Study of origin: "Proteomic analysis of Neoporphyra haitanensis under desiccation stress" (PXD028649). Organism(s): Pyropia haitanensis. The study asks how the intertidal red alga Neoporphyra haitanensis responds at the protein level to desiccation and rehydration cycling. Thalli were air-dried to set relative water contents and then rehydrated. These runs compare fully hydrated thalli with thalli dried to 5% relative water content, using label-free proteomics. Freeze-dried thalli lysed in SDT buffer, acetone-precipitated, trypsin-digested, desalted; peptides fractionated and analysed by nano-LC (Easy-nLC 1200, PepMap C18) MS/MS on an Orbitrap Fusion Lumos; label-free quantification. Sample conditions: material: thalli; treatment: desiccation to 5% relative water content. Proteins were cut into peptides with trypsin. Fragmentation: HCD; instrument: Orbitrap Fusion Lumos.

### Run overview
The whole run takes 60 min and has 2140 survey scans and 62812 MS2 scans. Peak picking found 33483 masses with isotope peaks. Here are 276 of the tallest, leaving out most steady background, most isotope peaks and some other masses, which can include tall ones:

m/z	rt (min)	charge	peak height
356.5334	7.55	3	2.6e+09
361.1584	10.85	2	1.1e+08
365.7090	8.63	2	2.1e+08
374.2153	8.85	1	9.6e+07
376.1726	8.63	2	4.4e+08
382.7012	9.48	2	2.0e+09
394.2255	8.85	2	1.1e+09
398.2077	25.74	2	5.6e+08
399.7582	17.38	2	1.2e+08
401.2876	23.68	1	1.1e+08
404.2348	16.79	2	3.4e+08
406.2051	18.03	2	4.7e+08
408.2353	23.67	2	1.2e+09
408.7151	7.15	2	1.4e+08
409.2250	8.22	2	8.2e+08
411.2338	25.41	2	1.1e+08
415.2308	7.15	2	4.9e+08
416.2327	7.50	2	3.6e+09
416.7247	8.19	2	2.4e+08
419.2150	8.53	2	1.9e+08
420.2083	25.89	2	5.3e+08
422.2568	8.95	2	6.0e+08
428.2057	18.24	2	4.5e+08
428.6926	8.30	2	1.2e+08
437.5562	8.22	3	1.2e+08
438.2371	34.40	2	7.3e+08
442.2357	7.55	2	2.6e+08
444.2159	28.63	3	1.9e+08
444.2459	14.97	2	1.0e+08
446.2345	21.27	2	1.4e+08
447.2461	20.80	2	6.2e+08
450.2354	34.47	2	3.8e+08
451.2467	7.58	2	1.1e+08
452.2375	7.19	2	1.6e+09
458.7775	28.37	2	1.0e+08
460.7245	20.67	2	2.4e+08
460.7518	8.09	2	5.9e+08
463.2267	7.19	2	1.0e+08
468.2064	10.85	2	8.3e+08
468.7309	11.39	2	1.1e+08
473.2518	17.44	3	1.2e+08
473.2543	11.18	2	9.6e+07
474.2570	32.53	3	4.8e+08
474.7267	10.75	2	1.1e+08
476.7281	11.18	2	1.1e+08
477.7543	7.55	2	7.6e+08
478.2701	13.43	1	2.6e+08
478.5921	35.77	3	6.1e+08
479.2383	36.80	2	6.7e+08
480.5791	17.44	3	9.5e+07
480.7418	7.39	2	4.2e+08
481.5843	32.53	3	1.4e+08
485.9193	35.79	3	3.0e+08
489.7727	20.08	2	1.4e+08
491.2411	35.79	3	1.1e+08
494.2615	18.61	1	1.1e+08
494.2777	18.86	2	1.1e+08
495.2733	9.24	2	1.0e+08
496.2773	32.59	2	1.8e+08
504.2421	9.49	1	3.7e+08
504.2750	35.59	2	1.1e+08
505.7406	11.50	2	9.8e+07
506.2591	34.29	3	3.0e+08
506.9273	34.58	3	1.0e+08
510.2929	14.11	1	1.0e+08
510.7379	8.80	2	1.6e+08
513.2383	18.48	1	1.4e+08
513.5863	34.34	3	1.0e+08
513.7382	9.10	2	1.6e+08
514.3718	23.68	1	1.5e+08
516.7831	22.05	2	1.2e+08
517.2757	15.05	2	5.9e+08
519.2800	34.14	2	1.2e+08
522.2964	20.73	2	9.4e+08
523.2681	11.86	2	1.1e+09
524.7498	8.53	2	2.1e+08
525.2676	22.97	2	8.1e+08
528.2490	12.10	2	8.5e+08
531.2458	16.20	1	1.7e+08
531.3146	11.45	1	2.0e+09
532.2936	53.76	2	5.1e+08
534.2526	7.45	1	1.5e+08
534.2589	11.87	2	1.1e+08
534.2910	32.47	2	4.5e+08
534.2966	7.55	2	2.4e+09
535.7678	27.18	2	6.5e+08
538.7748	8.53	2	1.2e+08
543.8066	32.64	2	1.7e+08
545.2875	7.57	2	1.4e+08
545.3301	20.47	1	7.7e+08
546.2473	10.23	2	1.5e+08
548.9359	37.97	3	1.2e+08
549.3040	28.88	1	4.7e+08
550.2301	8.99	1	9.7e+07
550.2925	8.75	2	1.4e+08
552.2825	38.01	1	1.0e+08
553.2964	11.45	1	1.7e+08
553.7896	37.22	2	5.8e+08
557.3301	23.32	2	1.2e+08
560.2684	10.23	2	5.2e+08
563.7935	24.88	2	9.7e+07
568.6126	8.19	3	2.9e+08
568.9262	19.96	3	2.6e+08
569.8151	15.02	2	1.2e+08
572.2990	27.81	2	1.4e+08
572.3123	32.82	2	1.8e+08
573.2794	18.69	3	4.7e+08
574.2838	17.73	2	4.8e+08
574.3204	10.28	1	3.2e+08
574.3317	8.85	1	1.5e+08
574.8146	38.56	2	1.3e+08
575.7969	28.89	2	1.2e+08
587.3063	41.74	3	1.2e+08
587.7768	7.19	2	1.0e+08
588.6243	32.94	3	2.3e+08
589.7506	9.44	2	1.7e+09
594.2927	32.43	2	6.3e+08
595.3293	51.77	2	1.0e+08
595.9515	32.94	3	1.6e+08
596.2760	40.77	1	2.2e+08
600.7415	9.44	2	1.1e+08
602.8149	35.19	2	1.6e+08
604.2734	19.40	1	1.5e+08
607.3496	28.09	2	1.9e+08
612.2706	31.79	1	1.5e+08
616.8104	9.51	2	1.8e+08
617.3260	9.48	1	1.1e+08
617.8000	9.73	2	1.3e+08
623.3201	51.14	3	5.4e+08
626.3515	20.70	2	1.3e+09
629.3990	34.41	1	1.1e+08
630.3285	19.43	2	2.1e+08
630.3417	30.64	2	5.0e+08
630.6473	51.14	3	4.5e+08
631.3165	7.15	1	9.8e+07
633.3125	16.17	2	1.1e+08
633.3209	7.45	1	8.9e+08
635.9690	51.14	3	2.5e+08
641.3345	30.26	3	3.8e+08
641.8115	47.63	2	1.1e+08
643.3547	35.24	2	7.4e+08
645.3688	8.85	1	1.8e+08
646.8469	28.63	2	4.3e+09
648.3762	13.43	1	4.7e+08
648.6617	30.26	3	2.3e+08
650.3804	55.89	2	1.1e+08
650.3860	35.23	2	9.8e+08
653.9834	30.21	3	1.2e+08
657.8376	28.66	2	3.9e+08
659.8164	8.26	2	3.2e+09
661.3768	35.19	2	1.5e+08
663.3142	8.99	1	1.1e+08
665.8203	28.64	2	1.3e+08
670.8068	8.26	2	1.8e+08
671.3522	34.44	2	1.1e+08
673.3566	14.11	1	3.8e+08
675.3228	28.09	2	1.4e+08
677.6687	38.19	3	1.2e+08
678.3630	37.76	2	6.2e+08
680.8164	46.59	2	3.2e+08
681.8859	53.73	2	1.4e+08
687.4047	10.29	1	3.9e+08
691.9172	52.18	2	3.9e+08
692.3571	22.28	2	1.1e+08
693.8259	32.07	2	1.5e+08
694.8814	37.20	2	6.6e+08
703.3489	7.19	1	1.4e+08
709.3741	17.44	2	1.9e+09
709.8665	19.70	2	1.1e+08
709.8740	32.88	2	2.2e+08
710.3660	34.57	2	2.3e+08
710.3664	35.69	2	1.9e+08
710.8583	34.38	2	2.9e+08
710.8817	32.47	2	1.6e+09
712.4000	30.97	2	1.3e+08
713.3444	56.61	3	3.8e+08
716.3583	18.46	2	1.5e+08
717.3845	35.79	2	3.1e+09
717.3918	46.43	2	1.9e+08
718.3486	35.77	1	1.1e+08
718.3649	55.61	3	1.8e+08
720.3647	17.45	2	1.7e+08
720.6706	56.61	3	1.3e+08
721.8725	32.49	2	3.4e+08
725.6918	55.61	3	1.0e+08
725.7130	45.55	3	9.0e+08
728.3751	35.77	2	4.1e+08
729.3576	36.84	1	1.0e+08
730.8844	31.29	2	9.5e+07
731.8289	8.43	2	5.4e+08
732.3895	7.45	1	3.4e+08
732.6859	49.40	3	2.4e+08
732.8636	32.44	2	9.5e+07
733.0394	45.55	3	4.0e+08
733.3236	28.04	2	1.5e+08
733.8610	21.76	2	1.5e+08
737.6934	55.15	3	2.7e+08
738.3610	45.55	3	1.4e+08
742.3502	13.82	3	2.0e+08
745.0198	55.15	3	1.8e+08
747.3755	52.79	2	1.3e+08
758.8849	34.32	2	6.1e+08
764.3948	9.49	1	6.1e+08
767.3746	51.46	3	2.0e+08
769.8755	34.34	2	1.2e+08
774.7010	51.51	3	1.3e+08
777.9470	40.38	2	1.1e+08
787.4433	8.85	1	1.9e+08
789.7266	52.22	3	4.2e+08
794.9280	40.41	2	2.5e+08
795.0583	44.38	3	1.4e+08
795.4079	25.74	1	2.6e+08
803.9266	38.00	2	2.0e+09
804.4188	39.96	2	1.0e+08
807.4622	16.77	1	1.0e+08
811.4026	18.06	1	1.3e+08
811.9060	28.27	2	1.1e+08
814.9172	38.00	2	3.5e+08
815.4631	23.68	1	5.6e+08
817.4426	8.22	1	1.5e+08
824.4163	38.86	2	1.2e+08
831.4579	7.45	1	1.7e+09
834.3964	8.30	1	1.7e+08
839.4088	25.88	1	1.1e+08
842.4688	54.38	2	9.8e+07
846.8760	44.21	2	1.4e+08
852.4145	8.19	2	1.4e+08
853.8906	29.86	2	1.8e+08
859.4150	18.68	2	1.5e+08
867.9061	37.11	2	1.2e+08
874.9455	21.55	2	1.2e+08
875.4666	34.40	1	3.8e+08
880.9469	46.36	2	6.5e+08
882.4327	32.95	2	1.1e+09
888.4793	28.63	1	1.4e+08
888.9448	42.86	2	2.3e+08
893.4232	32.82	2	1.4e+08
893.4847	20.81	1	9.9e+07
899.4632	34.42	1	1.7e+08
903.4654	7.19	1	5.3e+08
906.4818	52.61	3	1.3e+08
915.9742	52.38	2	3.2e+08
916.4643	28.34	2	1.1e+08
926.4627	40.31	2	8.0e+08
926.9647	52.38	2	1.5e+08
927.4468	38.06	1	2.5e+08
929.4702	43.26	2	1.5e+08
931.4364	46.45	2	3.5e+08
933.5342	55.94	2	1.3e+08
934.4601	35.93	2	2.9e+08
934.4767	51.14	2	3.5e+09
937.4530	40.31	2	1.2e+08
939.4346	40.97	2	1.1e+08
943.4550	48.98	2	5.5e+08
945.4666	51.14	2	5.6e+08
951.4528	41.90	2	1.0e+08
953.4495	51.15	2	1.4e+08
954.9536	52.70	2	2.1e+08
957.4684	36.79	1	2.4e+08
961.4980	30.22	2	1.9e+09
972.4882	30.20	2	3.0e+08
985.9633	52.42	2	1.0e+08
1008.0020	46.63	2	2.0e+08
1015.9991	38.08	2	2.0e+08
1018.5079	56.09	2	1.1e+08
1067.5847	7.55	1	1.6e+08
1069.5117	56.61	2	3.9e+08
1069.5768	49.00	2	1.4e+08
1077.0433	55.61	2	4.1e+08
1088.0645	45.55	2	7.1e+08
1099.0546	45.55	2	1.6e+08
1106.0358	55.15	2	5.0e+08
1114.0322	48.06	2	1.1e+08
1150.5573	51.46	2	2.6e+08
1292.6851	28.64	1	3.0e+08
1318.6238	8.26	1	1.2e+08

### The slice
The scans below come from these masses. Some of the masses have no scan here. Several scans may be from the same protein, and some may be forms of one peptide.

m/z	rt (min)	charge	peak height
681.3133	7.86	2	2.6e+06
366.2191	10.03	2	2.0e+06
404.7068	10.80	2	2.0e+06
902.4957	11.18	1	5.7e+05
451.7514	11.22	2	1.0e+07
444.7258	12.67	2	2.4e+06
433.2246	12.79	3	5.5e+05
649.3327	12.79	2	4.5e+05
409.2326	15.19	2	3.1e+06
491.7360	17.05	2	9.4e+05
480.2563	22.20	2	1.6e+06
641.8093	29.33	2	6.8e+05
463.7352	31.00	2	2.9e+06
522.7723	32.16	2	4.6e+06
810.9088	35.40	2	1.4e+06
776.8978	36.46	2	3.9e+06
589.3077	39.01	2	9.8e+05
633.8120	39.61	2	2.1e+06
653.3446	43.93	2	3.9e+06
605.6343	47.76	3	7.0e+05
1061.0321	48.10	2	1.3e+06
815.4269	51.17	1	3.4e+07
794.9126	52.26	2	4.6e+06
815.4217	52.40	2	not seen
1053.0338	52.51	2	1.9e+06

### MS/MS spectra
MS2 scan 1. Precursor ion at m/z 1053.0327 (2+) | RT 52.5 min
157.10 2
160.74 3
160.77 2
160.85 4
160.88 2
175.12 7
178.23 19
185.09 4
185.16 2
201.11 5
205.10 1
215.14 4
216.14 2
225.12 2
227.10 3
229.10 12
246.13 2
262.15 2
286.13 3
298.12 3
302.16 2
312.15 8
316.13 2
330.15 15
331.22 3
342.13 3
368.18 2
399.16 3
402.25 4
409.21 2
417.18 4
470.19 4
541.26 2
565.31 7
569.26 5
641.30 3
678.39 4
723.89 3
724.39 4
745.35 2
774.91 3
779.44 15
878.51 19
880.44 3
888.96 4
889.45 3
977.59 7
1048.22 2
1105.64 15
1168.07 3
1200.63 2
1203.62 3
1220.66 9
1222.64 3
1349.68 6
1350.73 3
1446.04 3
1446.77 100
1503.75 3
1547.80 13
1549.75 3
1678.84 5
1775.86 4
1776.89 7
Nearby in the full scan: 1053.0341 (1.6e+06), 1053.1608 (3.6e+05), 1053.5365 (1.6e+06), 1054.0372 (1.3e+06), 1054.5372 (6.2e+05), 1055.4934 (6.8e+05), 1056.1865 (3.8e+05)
Best candidate: ELSPMTPEDQVVTLYAGVR
Reliability: 99%
Source protein: Uncharacterized protein (I4F81_010842, A0ACC3CDJ7, Pyropia yezoensis)
Peak labels: y13+ (1446.77); y8+ (878.51); int(PMT) (330.15); y10+ (1105.64); y7+ (779.44); y14+ (1547.80); int(PM) (229.10); y11+ (1220.66); y5+ (565.31); y9+ (977.59); y1+ (175.12); y12+ (1349.68); y15+ (1678.84); int(PM-CO) (201.11); int(PEDQV) (569.26); a2+ (215.14); y6+ (678.39); y13++ iso1 (724.39); y4+ (402.25); int(SPMT) (417.18); int(SP) (185.09); int(PE) (227.10); b6-H2O+ (641.30); y13++ (723.89); y3+ (331.22); int(PED) (342.13); y11-NH3+ (1203.62); b4-H2O+ (409.21); b2-H2O+ (225.12); int(GV) (157.10)

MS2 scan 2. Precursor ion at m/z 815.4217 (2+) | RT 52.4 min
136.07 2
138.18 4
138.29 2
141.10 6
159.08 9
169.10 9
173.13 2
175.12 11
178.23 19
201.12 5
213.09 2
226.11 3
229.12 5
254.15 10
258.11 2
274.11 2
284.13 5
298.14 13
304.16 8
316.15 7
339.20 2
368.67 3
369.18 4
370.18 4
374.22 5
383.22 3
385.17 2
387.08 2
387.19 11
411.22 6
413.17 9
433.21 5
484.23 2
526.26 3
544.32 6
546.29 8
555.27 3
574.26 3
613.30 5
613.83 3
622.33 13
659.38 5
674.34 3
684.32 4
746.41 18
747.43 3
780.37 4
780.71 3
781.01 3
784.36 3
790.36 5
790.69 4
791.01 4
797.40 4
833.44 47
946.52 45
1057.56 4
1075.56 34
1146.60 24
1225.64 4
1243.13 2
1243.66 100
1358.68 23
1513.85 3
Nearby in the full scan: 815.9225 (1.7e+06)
Best candidate: ASIDPAELSSIIEER
Reliability: 99%
Source protein: Uncharacterized protein (I4F81_010842, A0ACC3CDJ7, Pyropia yezoensis)
Peak labels: y11+ (1243.66); y7+ (833.44); y8+ (946.52); y9+ (1075.56); y10+ (1146.60); y12+ (1358.68); y6+ (746.41); int(PAE) (298.14); y11++ (622.33); y1+ (175.12); b4+ (387.19); b3-H2O+ (254.15); b2+ (159.08); int(DPAE) (413.17); int(PA) (169.10); y4+ (546.29); y2+ (304.16); int(SID) (316.15); int(PA-CO) (141.10); int(PAEL) (411.22); int(ID) (229.12); y5+ (659.38); int(SI) (201.12); y3+ (433.21); int(DPA) (284.13); y9-H2O+ (1057.56); b4-H2O+ (369.18); b7+ (684.32); b8+ (797.40); y11-H2O+ (1225.64); b6+ (555.27); b5+ (484.23); int(DP) (213.09); int(SI-CO) (173.13)

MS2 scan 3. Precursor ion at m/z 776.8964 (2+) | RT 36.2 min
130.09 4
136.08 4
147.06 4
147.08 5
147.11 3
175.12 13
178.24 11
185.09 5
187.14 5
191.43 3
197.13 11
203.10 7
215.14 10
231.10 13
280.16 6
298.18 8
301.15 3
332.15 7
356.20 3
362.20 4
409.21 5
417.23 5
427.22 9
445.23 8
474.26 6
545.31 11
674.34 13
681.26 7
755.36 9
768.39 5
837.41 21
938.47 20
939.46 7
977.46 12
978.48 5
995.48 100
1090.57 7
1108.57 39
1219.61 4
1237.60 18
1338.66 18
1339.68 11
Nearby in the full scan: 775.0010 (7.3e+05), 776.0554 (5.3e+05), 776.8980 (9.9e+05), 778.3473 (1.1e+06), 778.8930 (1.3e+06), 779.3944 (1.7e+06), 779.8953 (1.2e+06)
Best candidate: LTTELGTYEAAVER
Reliability: 99%
Source protein: Uncharacterized protein (I4F81_004446, A0ACC3BWF7, Pyropia yezoensis)
Peak labels: y9+ (995.48); y10+ (1108.57); y7+ (837.41); y8+ (938.47); y11+ (1237.60); y12+ (1338.66); int(TE) (231.10); y6+ (674.34); y1+ (175.12); y9-H2O+ (977.46); b2-H2O+ (197.13); y5+ (545.31); b2+ (215.14); b4-H2O+ (427.22); b3-H2O+ (298.18); b4+ (445.23); int(TT) (203.10); y10-H2O+ (1090.57); y4+ (474.26); a4+ (417.23); a2+ (187.14); prec-NH3++ (768.39); y11-H2O+ (1219.61); immonium Y (136.08)

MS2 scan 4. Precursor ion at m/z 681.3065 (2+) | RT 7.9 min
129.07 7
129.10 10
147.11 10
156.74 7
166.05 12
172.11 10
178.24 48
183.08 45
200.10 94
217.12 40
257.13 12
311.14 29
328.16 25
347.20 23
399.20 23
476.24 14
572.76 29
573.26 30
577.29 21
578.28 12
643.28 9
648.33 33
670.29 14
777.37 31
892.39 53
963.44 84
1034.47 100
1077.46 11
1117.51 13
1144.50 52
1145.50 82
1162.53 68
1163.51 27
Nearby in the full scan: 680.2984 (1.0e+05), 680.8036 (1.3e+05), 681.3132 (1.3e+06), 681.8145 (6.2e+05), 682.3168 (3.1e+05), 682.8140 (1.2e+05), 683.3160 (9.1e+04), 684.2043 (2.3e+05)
Best candidate: AQQAADEATEAEK
Reliability: 90%
Source protein: Uncharacterized protein (I4F81_004446, A0ACC3BWF7, Pyropia yezoensis)
Peak labels: y10+ (1034.47); b2+ (200.10); y9+ (963.44); y11-NH3+ (1145.50); y11+ (1162.53); y8+ (892.39); y11-H2O+ (1144.50); b2-NH3+ (183.08); y6+ (648.33); y7+ (777.37); y11-NH3++ (573.26); y11-H2O++ (572.76); b3-NH3+ (311.14); b3+ (328.16); y3+ (347.20); b4+ (399.20); y5+ (577.29); y4+ (476.24); int(QQ) (257.13); a2+ (172.11); y1-H2O+ (129.10); y1+ (147.11)

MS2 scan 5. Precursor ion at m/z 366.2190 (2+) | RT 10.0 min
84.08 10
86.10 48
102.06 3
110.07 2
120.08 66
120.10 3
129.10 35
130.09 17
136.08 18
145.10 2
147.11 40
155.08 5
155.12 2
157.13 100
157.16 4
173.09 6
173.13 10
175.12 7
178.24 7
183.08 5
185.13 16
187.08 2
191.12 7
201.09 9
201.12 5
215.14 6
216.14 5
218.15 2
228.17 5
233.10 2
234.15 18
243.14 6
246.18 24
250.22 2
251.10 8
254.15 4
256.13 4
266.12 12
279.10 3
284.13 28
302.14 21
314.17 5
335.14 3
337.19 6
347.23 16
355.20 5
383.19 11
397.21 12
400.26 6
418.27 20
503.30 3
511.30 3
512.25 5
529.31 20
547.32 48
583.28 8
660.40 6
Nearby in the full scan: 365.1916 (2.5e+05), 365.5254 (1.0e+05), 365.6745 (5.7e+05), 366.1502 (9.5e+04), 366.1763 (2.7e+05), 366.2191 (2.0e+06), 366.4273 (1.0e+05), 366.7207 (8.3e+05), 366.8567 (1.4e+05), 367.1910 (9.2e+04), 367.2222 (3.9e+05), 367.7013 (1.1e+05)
Best candidate: ALESLAK
Reliability: 70%
Other possibilities: another sequence or form [30%]
Source protein: Uncharacterized protein (I4F81_003265, A0ACC3BS50, Pyropia yezoensis), if the peptide is right
Peak labels: a2+ (157.13); immonium L/I (86.10); y5+ (547.32); y1+ (147.11); y4+ (418.27); y5-H2O+ (529.31); y1-NH3+ (130.09); b2+ (185.13); b4-H2O+ (383.19); y6+ (660.40); int(LE-CO) (215.14); int(LE) (243.14); y4-H2O+ (400.26); b3+ (314.17); y2-NH3+ (201.12); immonium E (102.06); y2+ (218.15)

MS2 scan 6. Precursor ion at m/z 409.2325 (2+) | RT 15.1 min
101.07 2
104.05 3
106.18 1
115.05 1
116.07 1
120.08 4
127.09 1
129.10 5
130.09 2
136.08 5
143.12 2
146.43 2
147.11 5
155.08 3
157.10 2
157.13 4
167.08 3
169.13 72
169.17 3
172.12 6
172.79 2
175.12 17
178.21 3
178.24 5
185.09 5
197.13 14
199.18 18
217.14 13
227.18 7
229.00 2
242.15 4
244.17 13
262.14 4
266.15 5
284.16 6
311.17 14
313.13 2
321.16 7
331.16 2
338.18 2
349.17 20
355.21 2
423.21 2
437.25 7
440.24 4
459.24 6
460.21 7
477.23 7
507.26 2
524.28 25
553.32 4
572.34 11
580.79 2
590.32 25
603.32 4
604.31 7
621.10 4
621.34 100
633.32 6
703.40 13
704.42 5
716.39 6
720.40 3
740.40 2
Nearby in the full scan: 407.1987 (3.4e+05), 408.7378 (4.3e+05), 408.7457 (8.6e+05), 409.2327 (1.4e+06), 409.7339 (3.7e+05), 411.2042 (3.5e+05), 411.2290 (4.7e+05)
Best candidate: PVPSVYR
Reliability: 99%
Source protein: Uncharacterized protein (I4F81_004446, A0ACC3BWF7, Pyropia yezoensis)
Peak labels: y5+ (621.34); a2+ (169.13); y4+ (524.28); y1+ (175.12); b2+ (197.13); y5++ (311.17); y5-NH3+ (604.31); y2-NH3+ (321.16); y3+ (437.25); int(VPS) (284.16); int(PS) (185.09); immonium Y (136.08); int(VPS-H2O) (266.15); y5-H2O+ (603.32); y6+ (720.40); int(PS-H2O) (167.08); y2+ (338.18); y4-NH3+ (507.26); int(PS-CO) (157.10)

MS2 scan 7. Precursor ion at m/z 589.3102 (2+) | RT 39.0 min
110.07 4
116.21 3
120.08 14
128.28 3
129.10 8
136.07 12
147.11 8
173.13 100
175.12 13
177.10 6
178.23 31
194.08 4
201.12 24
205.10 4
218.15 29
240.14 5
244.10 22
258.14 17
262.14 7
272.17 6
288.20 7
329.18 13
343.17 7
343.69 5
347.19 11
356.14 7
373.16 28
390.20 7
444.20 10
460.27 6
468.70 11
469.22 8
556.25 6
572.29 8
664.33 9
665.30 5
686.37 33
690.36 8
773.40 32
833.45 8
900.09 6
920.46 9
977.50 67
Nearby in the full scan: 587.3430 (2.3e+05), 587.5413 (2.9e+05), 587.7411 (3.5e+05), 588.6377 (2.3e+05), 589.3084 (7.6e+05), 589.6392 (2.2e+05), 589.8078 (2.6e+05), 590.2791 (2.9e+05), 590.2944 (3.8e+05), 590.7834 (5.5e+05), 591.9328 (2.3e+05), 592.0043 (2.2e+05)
Best candidate: unidentified

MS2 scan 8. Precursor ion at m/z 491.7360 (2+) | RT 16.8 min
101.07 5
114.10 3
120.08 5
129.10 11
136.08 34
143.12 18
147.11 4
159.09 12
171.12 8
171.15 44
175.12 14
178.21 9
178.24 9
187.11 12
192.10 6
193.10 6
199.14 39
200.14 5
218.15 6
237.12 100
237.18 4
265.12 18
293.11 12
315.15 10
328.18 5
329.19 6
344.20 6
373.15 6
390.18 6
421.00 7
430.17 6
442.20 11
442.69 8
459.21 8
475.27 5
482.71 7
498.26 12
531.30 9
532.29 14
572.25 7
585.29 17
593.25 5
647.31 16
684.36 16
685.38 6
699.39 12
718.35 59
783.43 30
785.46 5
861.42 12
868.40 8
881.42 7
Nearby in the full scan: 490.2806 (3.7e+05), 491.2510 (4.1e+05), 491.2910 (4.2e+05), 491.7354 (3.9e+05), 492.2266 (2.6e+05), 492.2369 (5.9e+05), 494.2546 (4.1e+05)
Best candidate: TYADWQAK
Reliability: 99%
Source protein: Uncharacterized protein (I4F81_010172, A0ACC3CBV5, Pyropia yezoensis)
Peak labels: a2+ (237.12); y6+ (718.35); immonium Y (136.08); b2+ (265.12); y5+ (647.31); y4+ (532.29); immonium W (159.09); y1-H2O+ (129.10); y7+ (881.42); y2+ (218.15); y3-NH3+ (329.19); int(DWQ) (430.17); y1+ (147.11)

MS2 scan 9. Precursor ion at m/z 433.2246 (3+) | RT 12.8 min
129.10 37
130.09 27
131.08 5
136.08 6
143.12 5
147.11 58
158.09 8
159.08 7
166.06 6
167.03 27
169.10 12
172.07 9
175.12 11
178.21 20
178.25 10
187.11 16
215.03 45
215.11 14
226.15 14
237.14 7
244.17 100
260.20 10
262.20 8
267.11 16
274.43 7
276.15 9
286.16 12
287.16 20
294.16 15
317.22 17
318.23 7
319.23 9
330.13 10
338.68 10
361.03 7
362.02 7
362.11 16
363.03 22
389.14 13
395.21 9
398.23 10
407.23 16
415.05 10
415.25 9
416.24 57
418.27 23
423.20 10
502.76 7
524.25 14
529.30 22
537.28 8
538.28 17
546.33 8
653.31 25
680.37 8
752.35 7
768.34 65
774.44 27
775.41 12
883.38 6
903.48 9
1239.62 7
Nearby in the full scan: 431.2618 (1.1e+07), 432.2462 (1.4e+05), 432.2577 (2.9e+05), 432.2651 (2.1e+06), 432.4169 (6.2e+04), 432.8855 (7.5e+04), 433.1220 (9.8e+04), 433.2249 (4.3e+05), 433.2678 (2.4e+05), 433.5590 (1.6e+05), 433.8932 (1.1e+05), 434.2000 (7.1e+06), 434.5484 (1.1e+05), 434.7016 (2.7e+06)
Best candidate: TGVHEPMQTGLK
Reliability: 99%
Source protein: Uncharacterized protein (I4F81_010842, A0ACC3CDJ7, Pyropia yezoensis)
Peak labels: y1+ (147.11); y1-H2O+ (129.10); y7+ (774.44); y1-NH3+ (130.09); y4+ (418.27); y5-NH3+ (529.30); y3+ (317.22); int(GVH) (294.16); b5+ (524.25); int(GVHE) (423.20); y2+ (260.20); b4+ (395.21); y8+ (903.48); y5+ (546.33); b2+ (159.08); b7+ (752.35); a2+ (131.08)

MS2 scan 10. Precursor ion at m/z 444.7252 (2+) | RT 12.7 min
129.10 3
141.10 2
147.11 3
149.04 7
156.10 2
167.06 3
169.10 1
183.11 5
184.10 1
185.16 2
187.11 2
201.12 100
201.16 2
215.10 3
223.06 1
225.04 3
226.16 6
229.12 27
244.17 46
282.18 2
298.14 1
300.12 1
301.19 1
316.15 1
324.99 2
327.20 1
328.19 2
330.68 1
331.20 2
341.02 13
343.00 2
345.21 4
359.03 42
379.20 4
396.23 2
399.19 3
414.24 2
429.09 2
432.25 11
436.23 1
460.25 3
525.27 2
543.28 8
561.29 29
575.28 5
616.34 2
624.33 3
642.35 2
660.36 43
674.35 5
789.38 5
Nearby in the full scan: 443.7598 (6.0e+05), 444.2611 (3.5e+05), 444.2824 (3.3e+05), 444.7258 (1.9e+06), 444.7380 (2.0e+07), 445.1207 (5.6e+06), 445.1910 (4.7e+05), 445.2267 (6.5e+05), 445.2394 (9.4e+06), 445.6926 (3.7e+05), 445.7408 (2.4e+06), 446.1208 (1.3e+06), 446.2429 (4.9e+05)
Best candidate: VDVDEVGR
Reliability: 90%
Source protein: Uncharacterized protein (I4F81_010842, A0ACC3CDJ7, Pyropia yezoensis)
Peak labels: y5+ (575.28); y7+ (789.38); y6+ (674.35); b2+ (215.10); y4+ (460.25); a2+ (187.11)
Probably mixed in: DLVESTPK (2+), giving y1+ (147.11); b2+ (229.12); y2+ (244.17); b3+ (328.19); y3+ (345.21); y4+ (432.25); y5+ (561.29); y6+ (660.36)

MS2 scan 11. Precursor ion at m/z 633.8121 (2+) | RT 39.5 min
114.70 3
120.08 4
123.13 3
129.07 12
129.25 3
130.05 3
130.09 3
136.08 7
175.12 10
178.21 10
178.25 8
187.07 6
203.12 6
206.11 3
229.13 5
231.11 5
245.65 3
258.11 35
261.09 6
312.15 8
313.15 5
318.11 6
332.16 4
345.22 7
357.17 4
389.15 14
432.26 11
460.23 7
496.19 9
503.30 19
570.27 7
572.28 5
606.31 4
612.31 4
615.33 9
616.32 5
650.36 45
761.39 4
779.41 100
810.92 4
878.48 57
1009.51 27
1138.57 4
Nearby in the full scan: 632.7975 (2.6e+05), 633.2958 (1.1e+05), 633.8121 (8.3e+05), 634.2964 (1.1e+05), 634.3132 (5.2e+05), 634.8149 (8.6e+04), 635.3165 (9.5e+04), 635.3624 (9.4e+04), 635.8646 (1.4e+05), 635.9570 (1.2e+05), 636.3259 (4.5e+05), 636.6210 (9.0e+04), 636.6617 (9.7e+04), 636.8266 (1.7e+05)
Best candidate: AGEMVEFASGLR
Reliability: 99%
Source protein: Uncharacterized protein (I4F81_010842, A0ACC3CDJ7, Pyropia yezoensis)
Peak labels: y7+ (779.41); y8+ (878.48); y6+ (650.36); b3+ (258.11); y9+ (1009.51); y5+ (503.30); b4+ (389.15); b2+ (129.07); y4+ (432.26); y1+ (175.12); y3+ (345.22); int(EM) (261.09); int(GEM) (318.11); int(GE) (187.07); y7-H2O+ (761.39); immonium F (120.08); y10+ (1138.57)

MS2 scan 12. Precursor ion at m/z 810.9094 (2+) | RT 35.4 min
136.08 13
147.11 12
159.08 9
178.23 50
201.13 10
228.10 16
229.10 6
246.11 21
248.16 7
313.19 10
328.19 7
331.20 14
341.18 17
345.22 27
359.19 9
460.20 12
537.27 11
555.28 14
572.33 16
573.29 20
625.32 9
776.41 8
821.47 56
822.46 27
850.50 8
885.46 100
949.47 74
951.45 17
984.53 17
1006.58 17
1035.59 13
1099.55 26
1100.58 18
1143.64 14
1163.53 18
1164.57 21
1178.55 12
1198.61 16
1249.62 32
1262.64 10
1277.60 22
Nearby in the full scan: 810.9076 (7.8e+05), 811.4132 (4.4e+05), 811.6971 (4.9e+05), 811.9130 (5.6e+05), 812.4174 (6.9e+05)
Best candidate: TGSIVDVPVGM[+15.9949]GM[+15.9949]LGR
Reliability: 90%
Source protein: Uncharacterized protein (I4F81_010842, A0ACC3CDJ7, Pyropia yezoensis)
Peak labels: y9-CH4SO+ (885.46); y9+ (949.47); b3+ (246.11); b6+ (573.29); y11+ (1163.53); y10-CH4SO+ (984.53); b4-H2O+ (341.18); b3-H2O+ (228.10); b6-H2O+ (555.28); a4+ (331.20); y12+ (1262.64); b2+ (159.08); b4+ (359.19); int(IVD) (328.19)

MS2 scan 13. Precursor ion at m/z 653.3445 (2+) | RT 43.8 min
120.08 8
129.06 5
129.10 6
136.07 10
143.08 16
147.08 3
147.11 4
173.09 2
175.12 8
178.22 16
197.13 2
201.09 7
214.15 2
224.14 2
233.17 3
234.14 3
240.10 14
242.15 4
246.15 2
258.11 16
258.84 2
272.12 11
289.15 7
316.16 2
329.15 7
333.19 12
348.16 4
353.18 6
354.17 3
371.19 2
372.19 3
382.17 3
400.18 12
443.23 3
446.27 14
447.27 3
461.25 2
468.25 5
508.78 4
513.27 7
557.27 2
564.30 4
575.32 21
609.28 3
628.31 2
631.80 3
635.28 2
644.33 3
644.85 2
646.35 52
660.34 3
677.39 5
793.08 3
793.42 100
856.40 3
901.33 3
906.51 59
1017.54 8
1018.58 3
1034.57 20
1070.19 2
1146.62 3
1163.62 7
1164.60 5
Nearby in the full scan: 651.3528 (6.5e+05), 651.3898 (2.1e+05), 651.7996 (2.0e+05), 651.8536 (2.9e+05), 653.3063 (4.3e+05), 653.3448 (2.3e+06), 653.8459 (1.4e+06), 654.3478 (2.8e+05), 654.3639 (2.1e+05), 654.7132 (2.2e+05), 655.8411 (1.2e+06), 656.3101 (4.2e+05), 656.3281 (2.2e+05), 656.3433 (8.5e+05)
Best candidate: AAEQLFAEISAR
Reliability: 99%
Source protein: Uncharacterized protein (I4F81_004446, A0ACC3BWF7, Pyropia yezoensis)
Peak labels: y7+ (793.42); y8+ (906.51); y6+ (646.35); y5+ (575.32); y9+ (1034.57); int(EQ) (258.11); b2+ (143.08); y4+ (446.27); int(EQ-H2O) (240.10); y3+ (333.19); b4+ (400.18); b3+ (272.12); y9-NH3+ (1017.54); y1+ (175.12); immonium F (120.08); int(AEQ) (329.15); int(AE) (201.09); b5+ (513.27); int(EQL-H2O) (353.18); y9-H2O++ (508.78); int(QL) (242.15); int(FAE) (348.16); b6+ (660.34); a4+ (372.19); int(AE-CO) (173.09); y2+ (246.15); int(QL-CO) (214.15); int(EQL) (371.19)

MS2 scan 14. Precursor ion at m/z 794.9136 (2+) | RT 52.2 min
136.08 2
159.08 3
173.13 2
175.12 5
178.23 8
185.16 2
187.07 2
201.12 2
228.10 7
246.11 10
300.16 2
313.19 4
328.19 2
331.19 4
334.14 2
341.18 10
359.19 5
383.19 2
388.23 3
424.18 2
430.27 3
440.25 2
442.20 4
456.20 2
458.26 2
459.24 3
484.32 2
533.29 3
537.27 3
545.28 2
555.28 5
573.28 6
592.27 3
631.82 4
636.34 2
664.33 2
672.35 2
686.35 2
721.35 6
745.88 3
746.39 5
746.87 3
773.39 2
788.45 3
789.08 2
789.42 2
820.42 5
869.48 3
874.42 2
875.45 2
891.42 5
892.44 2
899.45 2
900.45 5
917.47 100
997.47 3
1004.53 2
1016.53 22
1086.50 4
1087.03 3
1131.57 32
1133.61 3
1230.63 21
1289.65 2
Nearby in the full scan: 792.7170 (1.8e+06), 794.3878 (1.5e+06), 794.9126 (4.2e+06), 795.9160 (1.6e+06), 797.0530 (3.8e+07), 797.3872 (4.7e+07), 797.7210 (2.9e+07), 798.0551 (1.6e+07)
Against scan 12, this peptide measures about 31.99 Da lighter. Shared peaks include that scan's b2+, b3+, b4+ and b6+. Moved by the same mass: scan 12's y9+ to 917.47, y11+ to 1131.57, y12+ to 1230.63.
Best candidate: TGSIVDVPVGMGMLGR
Reliability: 99%
Source protein: Uncharacterized protein (I4F81_010842, A0ACC3CDJ7, Pyropia yezoensis)
Peak labels: y9+ (917.47); y11+ (1131.57); y10+ (1016.53); y12+ (1230.63); b4-H2O+ (341.18); b3+ (246.11); b3-H2O+ (228.10); y7+ (721.35); b6+ (573.28); b6-H2O+ (555.28); y1+ (175.12); b4+ (359.19); y9-NH3+ (900.45); y8+ (820.42); a4+ (331.19); b2+ (159.08); y5+ (533.29); y9++ (459.24); int(SI-CO) (173.13); int(IVD) (328.19); b5+ (458.26); b5-H2O+ (440.25); b7+ (672.35); int(SI) (201.12); y6+ (664.33)

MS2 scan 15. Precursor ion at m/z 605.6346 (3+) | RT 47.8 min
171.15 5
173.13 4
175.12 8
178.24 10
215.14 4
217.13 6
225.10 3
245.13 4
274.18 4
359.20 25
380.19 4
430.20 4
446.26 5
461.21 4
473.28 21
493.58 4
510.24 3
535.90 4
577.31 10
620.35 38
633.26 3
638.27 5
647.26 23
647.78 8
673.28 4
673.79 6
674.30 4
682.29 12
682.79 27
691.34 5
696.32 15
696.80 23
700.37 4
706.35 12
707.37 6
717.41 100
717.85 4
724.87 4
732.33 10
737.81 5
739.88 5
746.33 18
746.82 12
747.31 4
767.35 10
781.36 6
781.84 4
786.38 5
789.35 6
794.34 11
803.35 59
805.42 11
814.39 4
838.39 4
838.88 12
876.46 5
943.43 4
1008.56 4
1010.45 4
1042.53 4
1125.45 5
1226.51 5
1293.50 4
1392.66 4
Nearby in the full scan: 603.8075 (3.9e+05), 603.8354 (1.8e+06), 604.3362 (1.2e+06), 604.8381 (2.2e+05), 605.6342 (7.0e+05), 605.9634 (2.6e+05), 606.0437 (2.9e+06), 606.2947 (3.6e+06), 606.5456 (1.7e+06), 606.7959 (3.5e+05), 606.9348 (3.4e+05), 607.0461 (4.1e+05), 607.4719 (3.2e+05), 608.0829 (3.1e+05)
Best candidate: SHAVDWAATAVEMGTLR
Reliability: 90%
Source protein: Uncharacterized protein (I4F81_009620, A0ACC3CBF9, Pyropia yezoensis)
Peak labels: b6+ (696.32); y6+ (706.35); y7+ (805.42); b7+ (767.35); y5+ (577.31); y1+ (175.12); y8+ (876.46); b9-H2O++ (461.21); b8+ (838.39); b10+ (1010.45); b5+ (510.24); b2+ (225.10)

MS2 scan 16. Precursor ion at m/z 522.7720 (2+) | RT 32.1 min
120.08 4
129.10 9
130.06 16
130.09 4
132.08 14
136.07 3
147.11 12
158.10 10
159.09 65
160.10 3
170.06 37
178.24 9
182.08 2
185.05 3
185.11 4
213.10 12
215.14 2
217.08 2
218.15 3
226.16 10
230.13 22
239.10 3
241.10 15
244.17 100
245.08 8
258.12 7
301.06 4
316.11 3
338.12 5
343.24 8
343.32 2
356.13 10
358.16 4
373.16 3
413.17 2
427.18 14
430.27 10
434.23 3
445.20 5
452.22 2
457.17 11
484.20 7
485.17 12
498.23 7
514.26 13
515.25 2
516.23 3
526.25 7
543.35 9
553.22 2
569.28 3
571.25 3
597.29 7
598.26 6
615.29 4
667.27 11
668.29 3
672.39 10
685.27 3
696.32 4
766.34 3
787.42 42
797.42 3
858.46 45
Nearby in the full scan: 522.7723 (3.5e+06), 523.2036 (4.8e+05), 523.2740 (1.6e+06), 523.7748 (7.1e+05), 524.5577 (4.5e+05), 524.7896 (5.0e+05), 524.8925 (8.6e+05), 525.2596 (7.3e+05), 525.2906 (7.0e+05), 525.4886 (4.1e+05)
Best candidate: WADELSVPK
Reliability: 99%
Source protein: Uncharacterized protein (I4F81_004446, A0ACC3BWF7, Pyropia yezoensis)
Peak labels: y2+ (244.17); immonium W (159.09); y8+ (858.46); y7+ (787.42); a2+ (230.13); prec-NH3++ (514.26); y1+ (147.11); y2-H2O+ (226.16); y6+ (672.39); y4+ (430.27); y1-H2O+ (129.10); y5+ (543.35); int(DE) (245.08); y3+ (343.24); b2+ (258.12); y1-NH3+ (130.09); b3+ (373.16); int(ADE) (316.11); int(DE-CO) (217.08)

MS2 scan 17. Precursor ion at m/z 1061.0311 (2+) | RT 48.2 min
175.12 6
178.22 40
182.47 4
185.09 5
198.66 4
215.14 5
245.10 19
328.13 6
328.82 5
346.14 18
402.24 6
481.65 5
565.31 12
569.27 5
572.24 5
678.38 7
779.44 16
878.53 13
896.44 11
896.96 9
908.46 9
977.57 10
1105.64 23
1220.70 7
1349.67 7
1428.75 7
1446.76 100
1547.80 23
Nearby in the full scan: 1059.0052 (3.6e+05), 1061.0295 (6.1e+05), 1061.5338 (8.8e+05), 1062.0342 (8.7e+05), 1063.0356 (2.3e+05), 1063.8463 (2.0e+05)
Relative to scan 1, the neutral mass is about 16.00 Da heavier. The peaks in common include scan 1's y1+, y4+, y5+, y7+, y9+, y10+, y13+ and y14+.
Best candidate: ELSPM[+15.9949]TPEDQVVTLYAGVR
Reliability: 99%
Source protein: Uncharacterized protein (I4F81_010842, A0ACC3CDJ7, Pyropia yezoensis)
Peak labels: y13+ (1446.76); y10+ (1105.64); y14+ (1547.80); int(PM[+15.9949]) (245.10); int(PM[+15.9949]T) (346.14); y7+ (779.44); y5+ (565.31); y16++ (896.44); y9+ (977.57); y13-H2O+ (1428.75); int(PM[+15.9949]T-H2O) (328.13); y4+ (402.24); y1+ (175.12); a2+ (215.14); int(SP) (185.09)

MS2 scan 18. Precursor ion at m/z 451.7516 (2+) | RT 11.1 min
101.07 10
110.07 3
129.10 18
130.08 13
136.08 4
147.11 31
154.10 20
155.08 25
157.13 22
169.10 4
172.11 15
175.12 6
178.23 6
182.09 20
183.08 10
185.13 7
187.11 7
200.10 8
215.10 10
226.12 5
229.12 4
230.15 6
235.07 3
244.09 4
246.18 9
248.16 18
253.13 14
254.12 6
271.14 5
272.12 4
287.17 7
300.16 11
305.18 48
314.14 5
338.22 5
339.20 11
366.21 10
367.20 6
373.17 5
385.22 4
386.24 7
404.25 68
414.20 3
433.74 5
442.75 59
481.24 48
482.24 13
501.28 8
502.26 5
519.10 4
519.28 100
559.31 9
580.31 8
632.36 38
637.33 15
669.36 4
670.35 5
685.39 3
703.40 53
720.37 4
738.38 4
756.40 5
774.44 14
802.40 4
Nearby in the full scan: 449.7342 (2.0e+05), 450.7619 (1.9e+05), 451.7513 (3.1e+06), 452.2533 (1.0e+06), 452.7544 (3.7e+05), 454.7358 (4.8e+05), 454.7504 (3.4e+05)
Best candidate: QAAIDVGTK
Reliability: 99%
Source protein: Uncharacterized protein (I4F81_012451, A0ACC3CI88, Pyropia yezoensis)
Peak labels: y5+ (519.28); y4+ (404.25); prec-H2O++ (442.75); y7+ (703.40); y3+ (305.18); b5-H2O+ (481.24); y6+ (632.36); y1+ (147.11); int(AI-CO) (157.13); b2-H2O+ (182.09); y1-H2O+ (129.10); y2+ (248.16); b7-H2O+ (637.33); a2+ (172.11); b3-H2O+ (253.13); y8+ (774.44); y1-NH3+ (130.08); int(AID) (300.16); b4-H2O+ (366.21); int(DV) (215.10); b2-NH3+ (183.08); a1+ (101.07); b2+ (200.10); b6-H2O+ (580.31); int(DV-CO) (187.11); y4-H2O+ (386.24); y3-H2O+ (287.17); int(AI) (185.13); y2-H2O+ (230.15); b4-NH3+ (367.20); b3-NH3+ (254.12); int(DVGT) (373.17); b3+ (271.14); int(ID) (229.12); b8-H2O+ (738.38); int(DVG) (272.12); y7-H2O+ (685.39)

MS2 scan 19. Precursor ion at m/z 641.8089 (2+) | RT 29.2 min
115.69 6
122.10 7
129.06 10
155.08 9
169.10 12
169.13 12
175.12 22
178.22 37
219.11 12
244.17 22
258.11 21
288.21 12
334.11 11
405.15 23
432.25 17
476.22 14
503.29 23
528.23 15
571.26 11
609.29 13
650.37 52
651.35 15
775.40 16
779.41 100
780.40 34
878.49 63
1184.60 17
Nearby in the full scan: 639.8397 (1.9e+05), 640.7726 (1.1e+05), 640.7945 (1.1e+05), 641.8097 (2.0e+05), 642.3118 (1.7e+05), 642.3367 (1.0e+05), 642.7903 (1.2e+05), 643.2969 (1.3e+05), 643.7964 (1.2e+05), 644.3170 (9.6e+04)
Relative to scan 11, this peptide measures about 15.99 Da heavier. Recurring here: scan 11's b2+, b3+, y1+, y4+, y5+, y6+, y7+ and y8+. Shifted by that mass: that scan's b4+ to 405.15.
Best candidate: AGEM[+15.9949]VEFASGLR
Reliability: 99%
Source protein: Uncharacterized protein (I4F81_010842, A0ACC3CDJ7, Pyropia yezoensis)
Peak labels: y7+ (779.41); y8+ (878.49); y6+ (650.37); b4+ (405.15); y5+ (503.29); y1+ (175.12); b3+ (258.11); y4+ (432.25); int(FA) (219.11); y2+ (288.21); b2+ (129.06)

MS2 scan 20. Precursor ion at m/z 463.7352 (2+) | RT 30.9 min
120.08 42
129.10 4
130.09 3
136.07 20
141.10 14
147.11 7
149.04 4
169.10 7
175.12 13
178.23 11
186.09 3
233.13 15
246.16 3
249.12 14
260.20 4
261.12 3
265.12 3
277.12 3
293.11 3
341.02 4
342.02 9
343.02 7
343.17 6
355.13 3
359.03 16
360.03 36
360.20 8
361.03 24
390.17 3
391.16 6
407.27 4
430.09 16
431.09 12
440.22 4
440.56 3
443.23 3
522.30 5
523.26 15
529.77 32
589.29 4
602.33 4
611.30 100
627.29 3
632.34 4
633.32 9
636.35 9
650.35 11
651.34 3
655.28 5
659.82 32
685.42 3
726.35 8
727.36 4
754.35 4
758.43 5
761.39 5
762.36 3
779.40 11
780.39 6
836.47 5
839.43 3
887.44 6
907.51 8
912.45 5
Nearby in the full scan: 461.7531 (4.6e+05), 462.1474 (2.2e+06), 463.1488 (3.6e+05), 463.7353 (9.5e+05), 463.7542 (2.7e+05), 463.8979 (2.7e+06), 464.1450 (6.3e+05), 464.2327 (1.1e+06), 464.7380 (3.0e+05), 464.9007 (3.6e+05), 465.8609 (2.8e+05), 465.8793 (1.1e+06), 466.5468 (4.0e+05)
Best candidate: FEQDFLK
Reliability: 99%
Source protein: Uncharacterized protein (I4F81_010842, A0ACC3CDJ7, Pyropia yezoensis)
Peak labels: immonium F (120.08); a2+ (249.12); y6+ (779.40); y5+ (650.35); y5-NH3+ (633.32); y1+ (147.11); y6-H2O+ (761.39); y4+ (522.30); y3+ (407.27); y1-H2O+ (129.10); y2+ (260.20); y5-H2O+ (632.34); b2+ (277.12); y1-NH3+ (130.09); y6-NH3+ (762.36)

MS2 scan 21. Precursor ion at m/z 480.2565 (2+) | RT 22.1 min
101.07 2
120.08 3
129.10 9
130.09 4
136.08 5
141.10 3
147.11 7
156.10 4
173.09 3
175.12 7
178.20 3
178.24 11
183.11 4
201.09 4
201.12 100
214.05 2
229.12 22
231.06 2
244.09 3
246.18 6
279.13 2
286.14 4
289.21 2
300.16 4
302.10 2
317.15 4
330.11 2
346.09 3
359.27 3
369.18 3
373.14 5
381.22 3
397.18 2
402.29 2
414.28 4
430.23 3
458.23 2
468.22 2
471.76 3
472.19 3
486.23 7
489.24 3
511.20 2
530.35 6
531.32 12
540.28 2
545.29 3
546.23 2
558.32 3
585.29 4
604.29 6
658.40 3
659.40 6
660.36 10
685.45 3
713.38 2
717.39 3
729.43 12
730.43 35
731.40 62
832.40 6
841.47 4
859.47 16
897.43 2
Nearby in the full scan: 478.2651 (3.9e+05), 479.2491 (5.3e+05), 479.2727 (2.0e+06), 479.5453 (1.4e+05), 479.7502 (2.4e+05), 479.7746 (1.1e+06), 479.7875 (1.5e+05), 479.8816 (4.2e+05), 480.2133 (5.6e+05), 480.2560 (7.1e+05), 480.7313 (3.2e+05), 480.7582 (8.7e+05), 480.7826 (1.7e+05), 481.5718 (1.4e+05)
Best candidate: DIAEGDLVK
Reliability: 99%
Source protein: Uncharacterized protein (I4F81_010842, A0ACC3CDJ7, Pyropia yezoensis)
Peak labels: a2+ (201.12); y7+ (731.40); b2+ (229.12); y5+ (531.32); y6+ (660.36); y1-H2O+ (129.10); y1+ (147.11); b5+ (486.23); y2+ (246.18); int(AEGD) (373.14); y1-NH3+ (130.09); int(AE) (201.09); b3+ (300.16); int(AE-CO) (173.09); y3+ (359.27); a5+ (458.23); y7-H2O+ (713.38); int(EGD) (302.10); b5-H2O+ (468.22)

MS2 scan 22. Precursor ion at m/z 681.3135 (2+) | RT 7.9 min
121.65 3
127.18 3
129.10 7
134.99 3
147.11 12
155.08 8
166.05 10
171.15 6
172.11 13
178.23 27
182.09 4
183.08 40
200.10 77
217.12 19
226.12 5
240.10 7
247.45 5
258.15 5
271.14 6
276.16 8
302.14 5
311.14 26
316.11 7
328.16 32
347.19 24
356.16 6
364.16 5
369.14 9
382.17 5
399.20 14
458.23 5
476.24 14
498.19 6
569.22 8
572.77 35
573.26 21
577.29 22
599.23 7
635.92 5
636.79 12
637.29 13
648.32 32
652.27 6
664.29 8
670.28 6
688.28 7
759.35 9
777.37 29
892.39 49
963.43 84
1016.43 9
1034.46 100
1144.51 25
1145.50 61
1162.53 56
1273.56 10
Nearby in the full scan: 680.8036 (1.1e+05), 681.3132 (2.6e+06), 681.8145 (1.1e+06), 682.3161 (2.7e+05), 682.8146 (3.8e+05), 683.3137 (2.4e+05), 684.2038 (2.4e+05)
Same precursor as scan 4 and at about the same time. The peaks in common include scan 4's y4+, y5+, y6+, y7+, y8+, y9+, y10+ and y11+.
Best candidate: AQQAADEATEAEK
Reliability: 99%
Source protein: Uncharacterized protein (I4F81_004446, A0ACC3BWF7, Pyropia yezoensis)
Peak labels: y10+ (1034.46); y9+ (963.43); b2+ (200.10); y11-NH3+ (1145.50); y11+ (1162.53); y8+ (892.39); b2-NH3+ (183.08); y11-H2O++ (572.77); y6+ (648.32); b3+ (328.16); y7+ (777.37); b3-NH3+ (311.14); y11-H2O+ (1144.51); y3+ (347.19); y5+ (577.29); y11-NH3++ (573.26); y4+ (476.24); b4+ (399.20); a2+ (172.11); y12-H2O++ iso1 (637.29); y1+ (147.11); y12-H2O++ (636.79); y12-NH3+ (1273.56); y7-H2O+ (759.35); y2+ (276.16); y1-H2O+ (129.10); int(ADE) (316.11); int(QAA) (271.14); y2-H2O+ (258.15); b4-NH3+ (382.17); b2-H2O+ (182.09)

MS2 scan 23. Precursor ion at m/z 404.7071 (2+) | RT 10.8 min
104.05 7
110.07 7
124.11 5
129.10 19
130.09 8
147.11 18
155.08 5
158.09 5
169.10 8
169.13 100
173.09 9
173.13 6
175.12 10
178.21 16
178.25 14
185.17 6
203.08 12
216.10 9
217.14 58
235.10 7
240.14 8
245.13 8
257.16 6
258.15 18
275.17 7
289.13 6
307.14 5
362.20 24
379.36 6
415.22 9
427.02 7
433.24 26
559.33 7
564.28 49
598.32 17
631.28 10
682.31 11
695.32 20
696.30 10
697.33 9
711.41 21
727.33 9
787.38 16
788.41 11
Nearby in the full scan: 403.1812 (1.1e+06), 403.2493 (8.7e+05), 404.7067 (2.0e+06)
Best candidate: LMMASQK
Reliability: 99%
Source protein: Uncharacterized protein (I4F81_009620, A0ACC3CBF9, Pyropia yezoensis)
Peak labels: a2+ (217.14); y5+ (564.28); y4+ (433.24); y3+ (362.20); y6+ (695.32); y1-H2O+ (129.10); y2-NH3+ (258.15); y1+ (147.11); y4-H2O+ (415.22); y1-NH3+ (130.09); b2+ (245.13); y2+ (275.17); immonium M (104.05)

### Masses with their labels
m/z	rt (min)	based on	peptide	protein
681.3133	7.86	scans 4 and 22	AQQAADEATEAEK	Uncharacterized protein (A0ACC3BWF7)
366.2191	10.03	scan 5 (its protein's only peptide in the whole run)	ALESLAK (uncertain)	Uncharacterized protein (A0ACC3BS50), if the peptide is right (rests on one peptide)
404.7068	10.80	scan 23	LMMASQK	Uncharacterized protein (A0ACC3CBF9)
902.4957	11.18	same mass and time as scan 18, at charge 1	QAAIDVGTK	Uncharacterized protein (A0ACC3CI88)
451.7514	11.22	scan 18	QAAIDVGTK	Uncharacterized protein (A0ACC3CI88)
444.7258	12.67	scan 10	VDVDEVGR	Uncharacterized protein (A0ACC3CDJ7)
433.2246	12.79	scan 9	TGVHEPMQTGLK	Uncharacterized protein (A0ACC3CDJ7)
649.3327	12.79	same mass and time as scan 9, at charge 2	TGVHEPMQTGLK	Uncharacterized protein (A0ACC3CDJ7)
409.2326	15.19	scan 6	PVPSVYR	Uncharacterized protein (A0ACC3BWF7)
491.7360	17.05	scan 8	TYADWQAK	Uncharacterized protein (A0ACC3CBV5)
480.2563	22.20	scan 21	DIAEGDLVK	Uncharacterized protein (A0ACC3CDJ7)
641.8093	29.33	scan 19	AGEM[+15.9949]VEFASGLR	Uncharacterized protein (A0ACC3CDJ7)
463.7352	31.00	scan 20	FEQDFLK	Uncharacterized protein (A0ACC3CDJ7)
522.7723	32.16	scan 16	WADELSVPK	Uncharacterized protein (A0ACC3BWF7)
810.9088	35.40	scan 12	TGSIVDVPVGM[+15.9949]GM[+15.9949]LGR	Uncharacterized protein (A0ACC3CDJ7)
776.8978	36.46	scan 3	LTTELGTYEAAVER	Uncharacterized protein (A0ACC3BWF7)
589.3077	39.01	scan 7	unknown	-
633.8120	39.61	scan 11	AGEMVEFASGLR	Uncharacterized protein (A0ACC3CDJ7)
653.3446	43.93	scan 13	AAEQLFAEISAR	Uncharacterized protein (A0ACC3BWF7)
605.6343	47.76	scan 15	SHAVDWAATAVEMGTLR	Uncharacterized protein (A0ACC3CBF9)
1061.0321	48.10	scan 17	ELSPM[+15.9949]TPEDQVVTLYAGVR	Uncharacterized protein (A0ACC3CDJ7)
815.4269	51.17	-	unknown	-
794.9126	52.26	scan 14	TGSIVDVPVGMGMLGR	Uncharacterized protein (A0ACC3CDJ7)
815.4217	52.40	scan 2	ASIDPAELSSIIEER	Uncharacterized protein (A0ACC3CDJ7)
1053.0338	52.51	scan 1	ELSPMTPEDQVVTLYAGVR	Uncharacterized protein (A0ACC3CDJ7)

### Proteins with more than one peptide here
- Scans 1, 2, 9, 10, 11, 12, 14, 17, 19, 20 and 21: 8 peptides of Uncharacterized protein (I4F81_010842, A0ACC3CDJ7, Pyropia yezoensis). These scans cover residues 42-56, 64-71, 90-101, 122-130, 132-147, 181-192, 473-491 and 505-511 of its 553 residues.
- Scans 3, 4, 6, 13, 16 and 22: 5 peptides of Uncharacterized protein (I4F81_004446, A0ACC3BWF7, Pyropia yezoensis). These scans cover residues 119-125, 267-275, 278-291, 294-305 and 318-330 of its 332 residues.
- Scans 15 and 23: 2 peptides of Uncharacterized protein (I4F81_009620, A0ACC3CBF9, Pyropia yezoensis). These scans cover residues 137-143 and 205-221 of its 238 residues.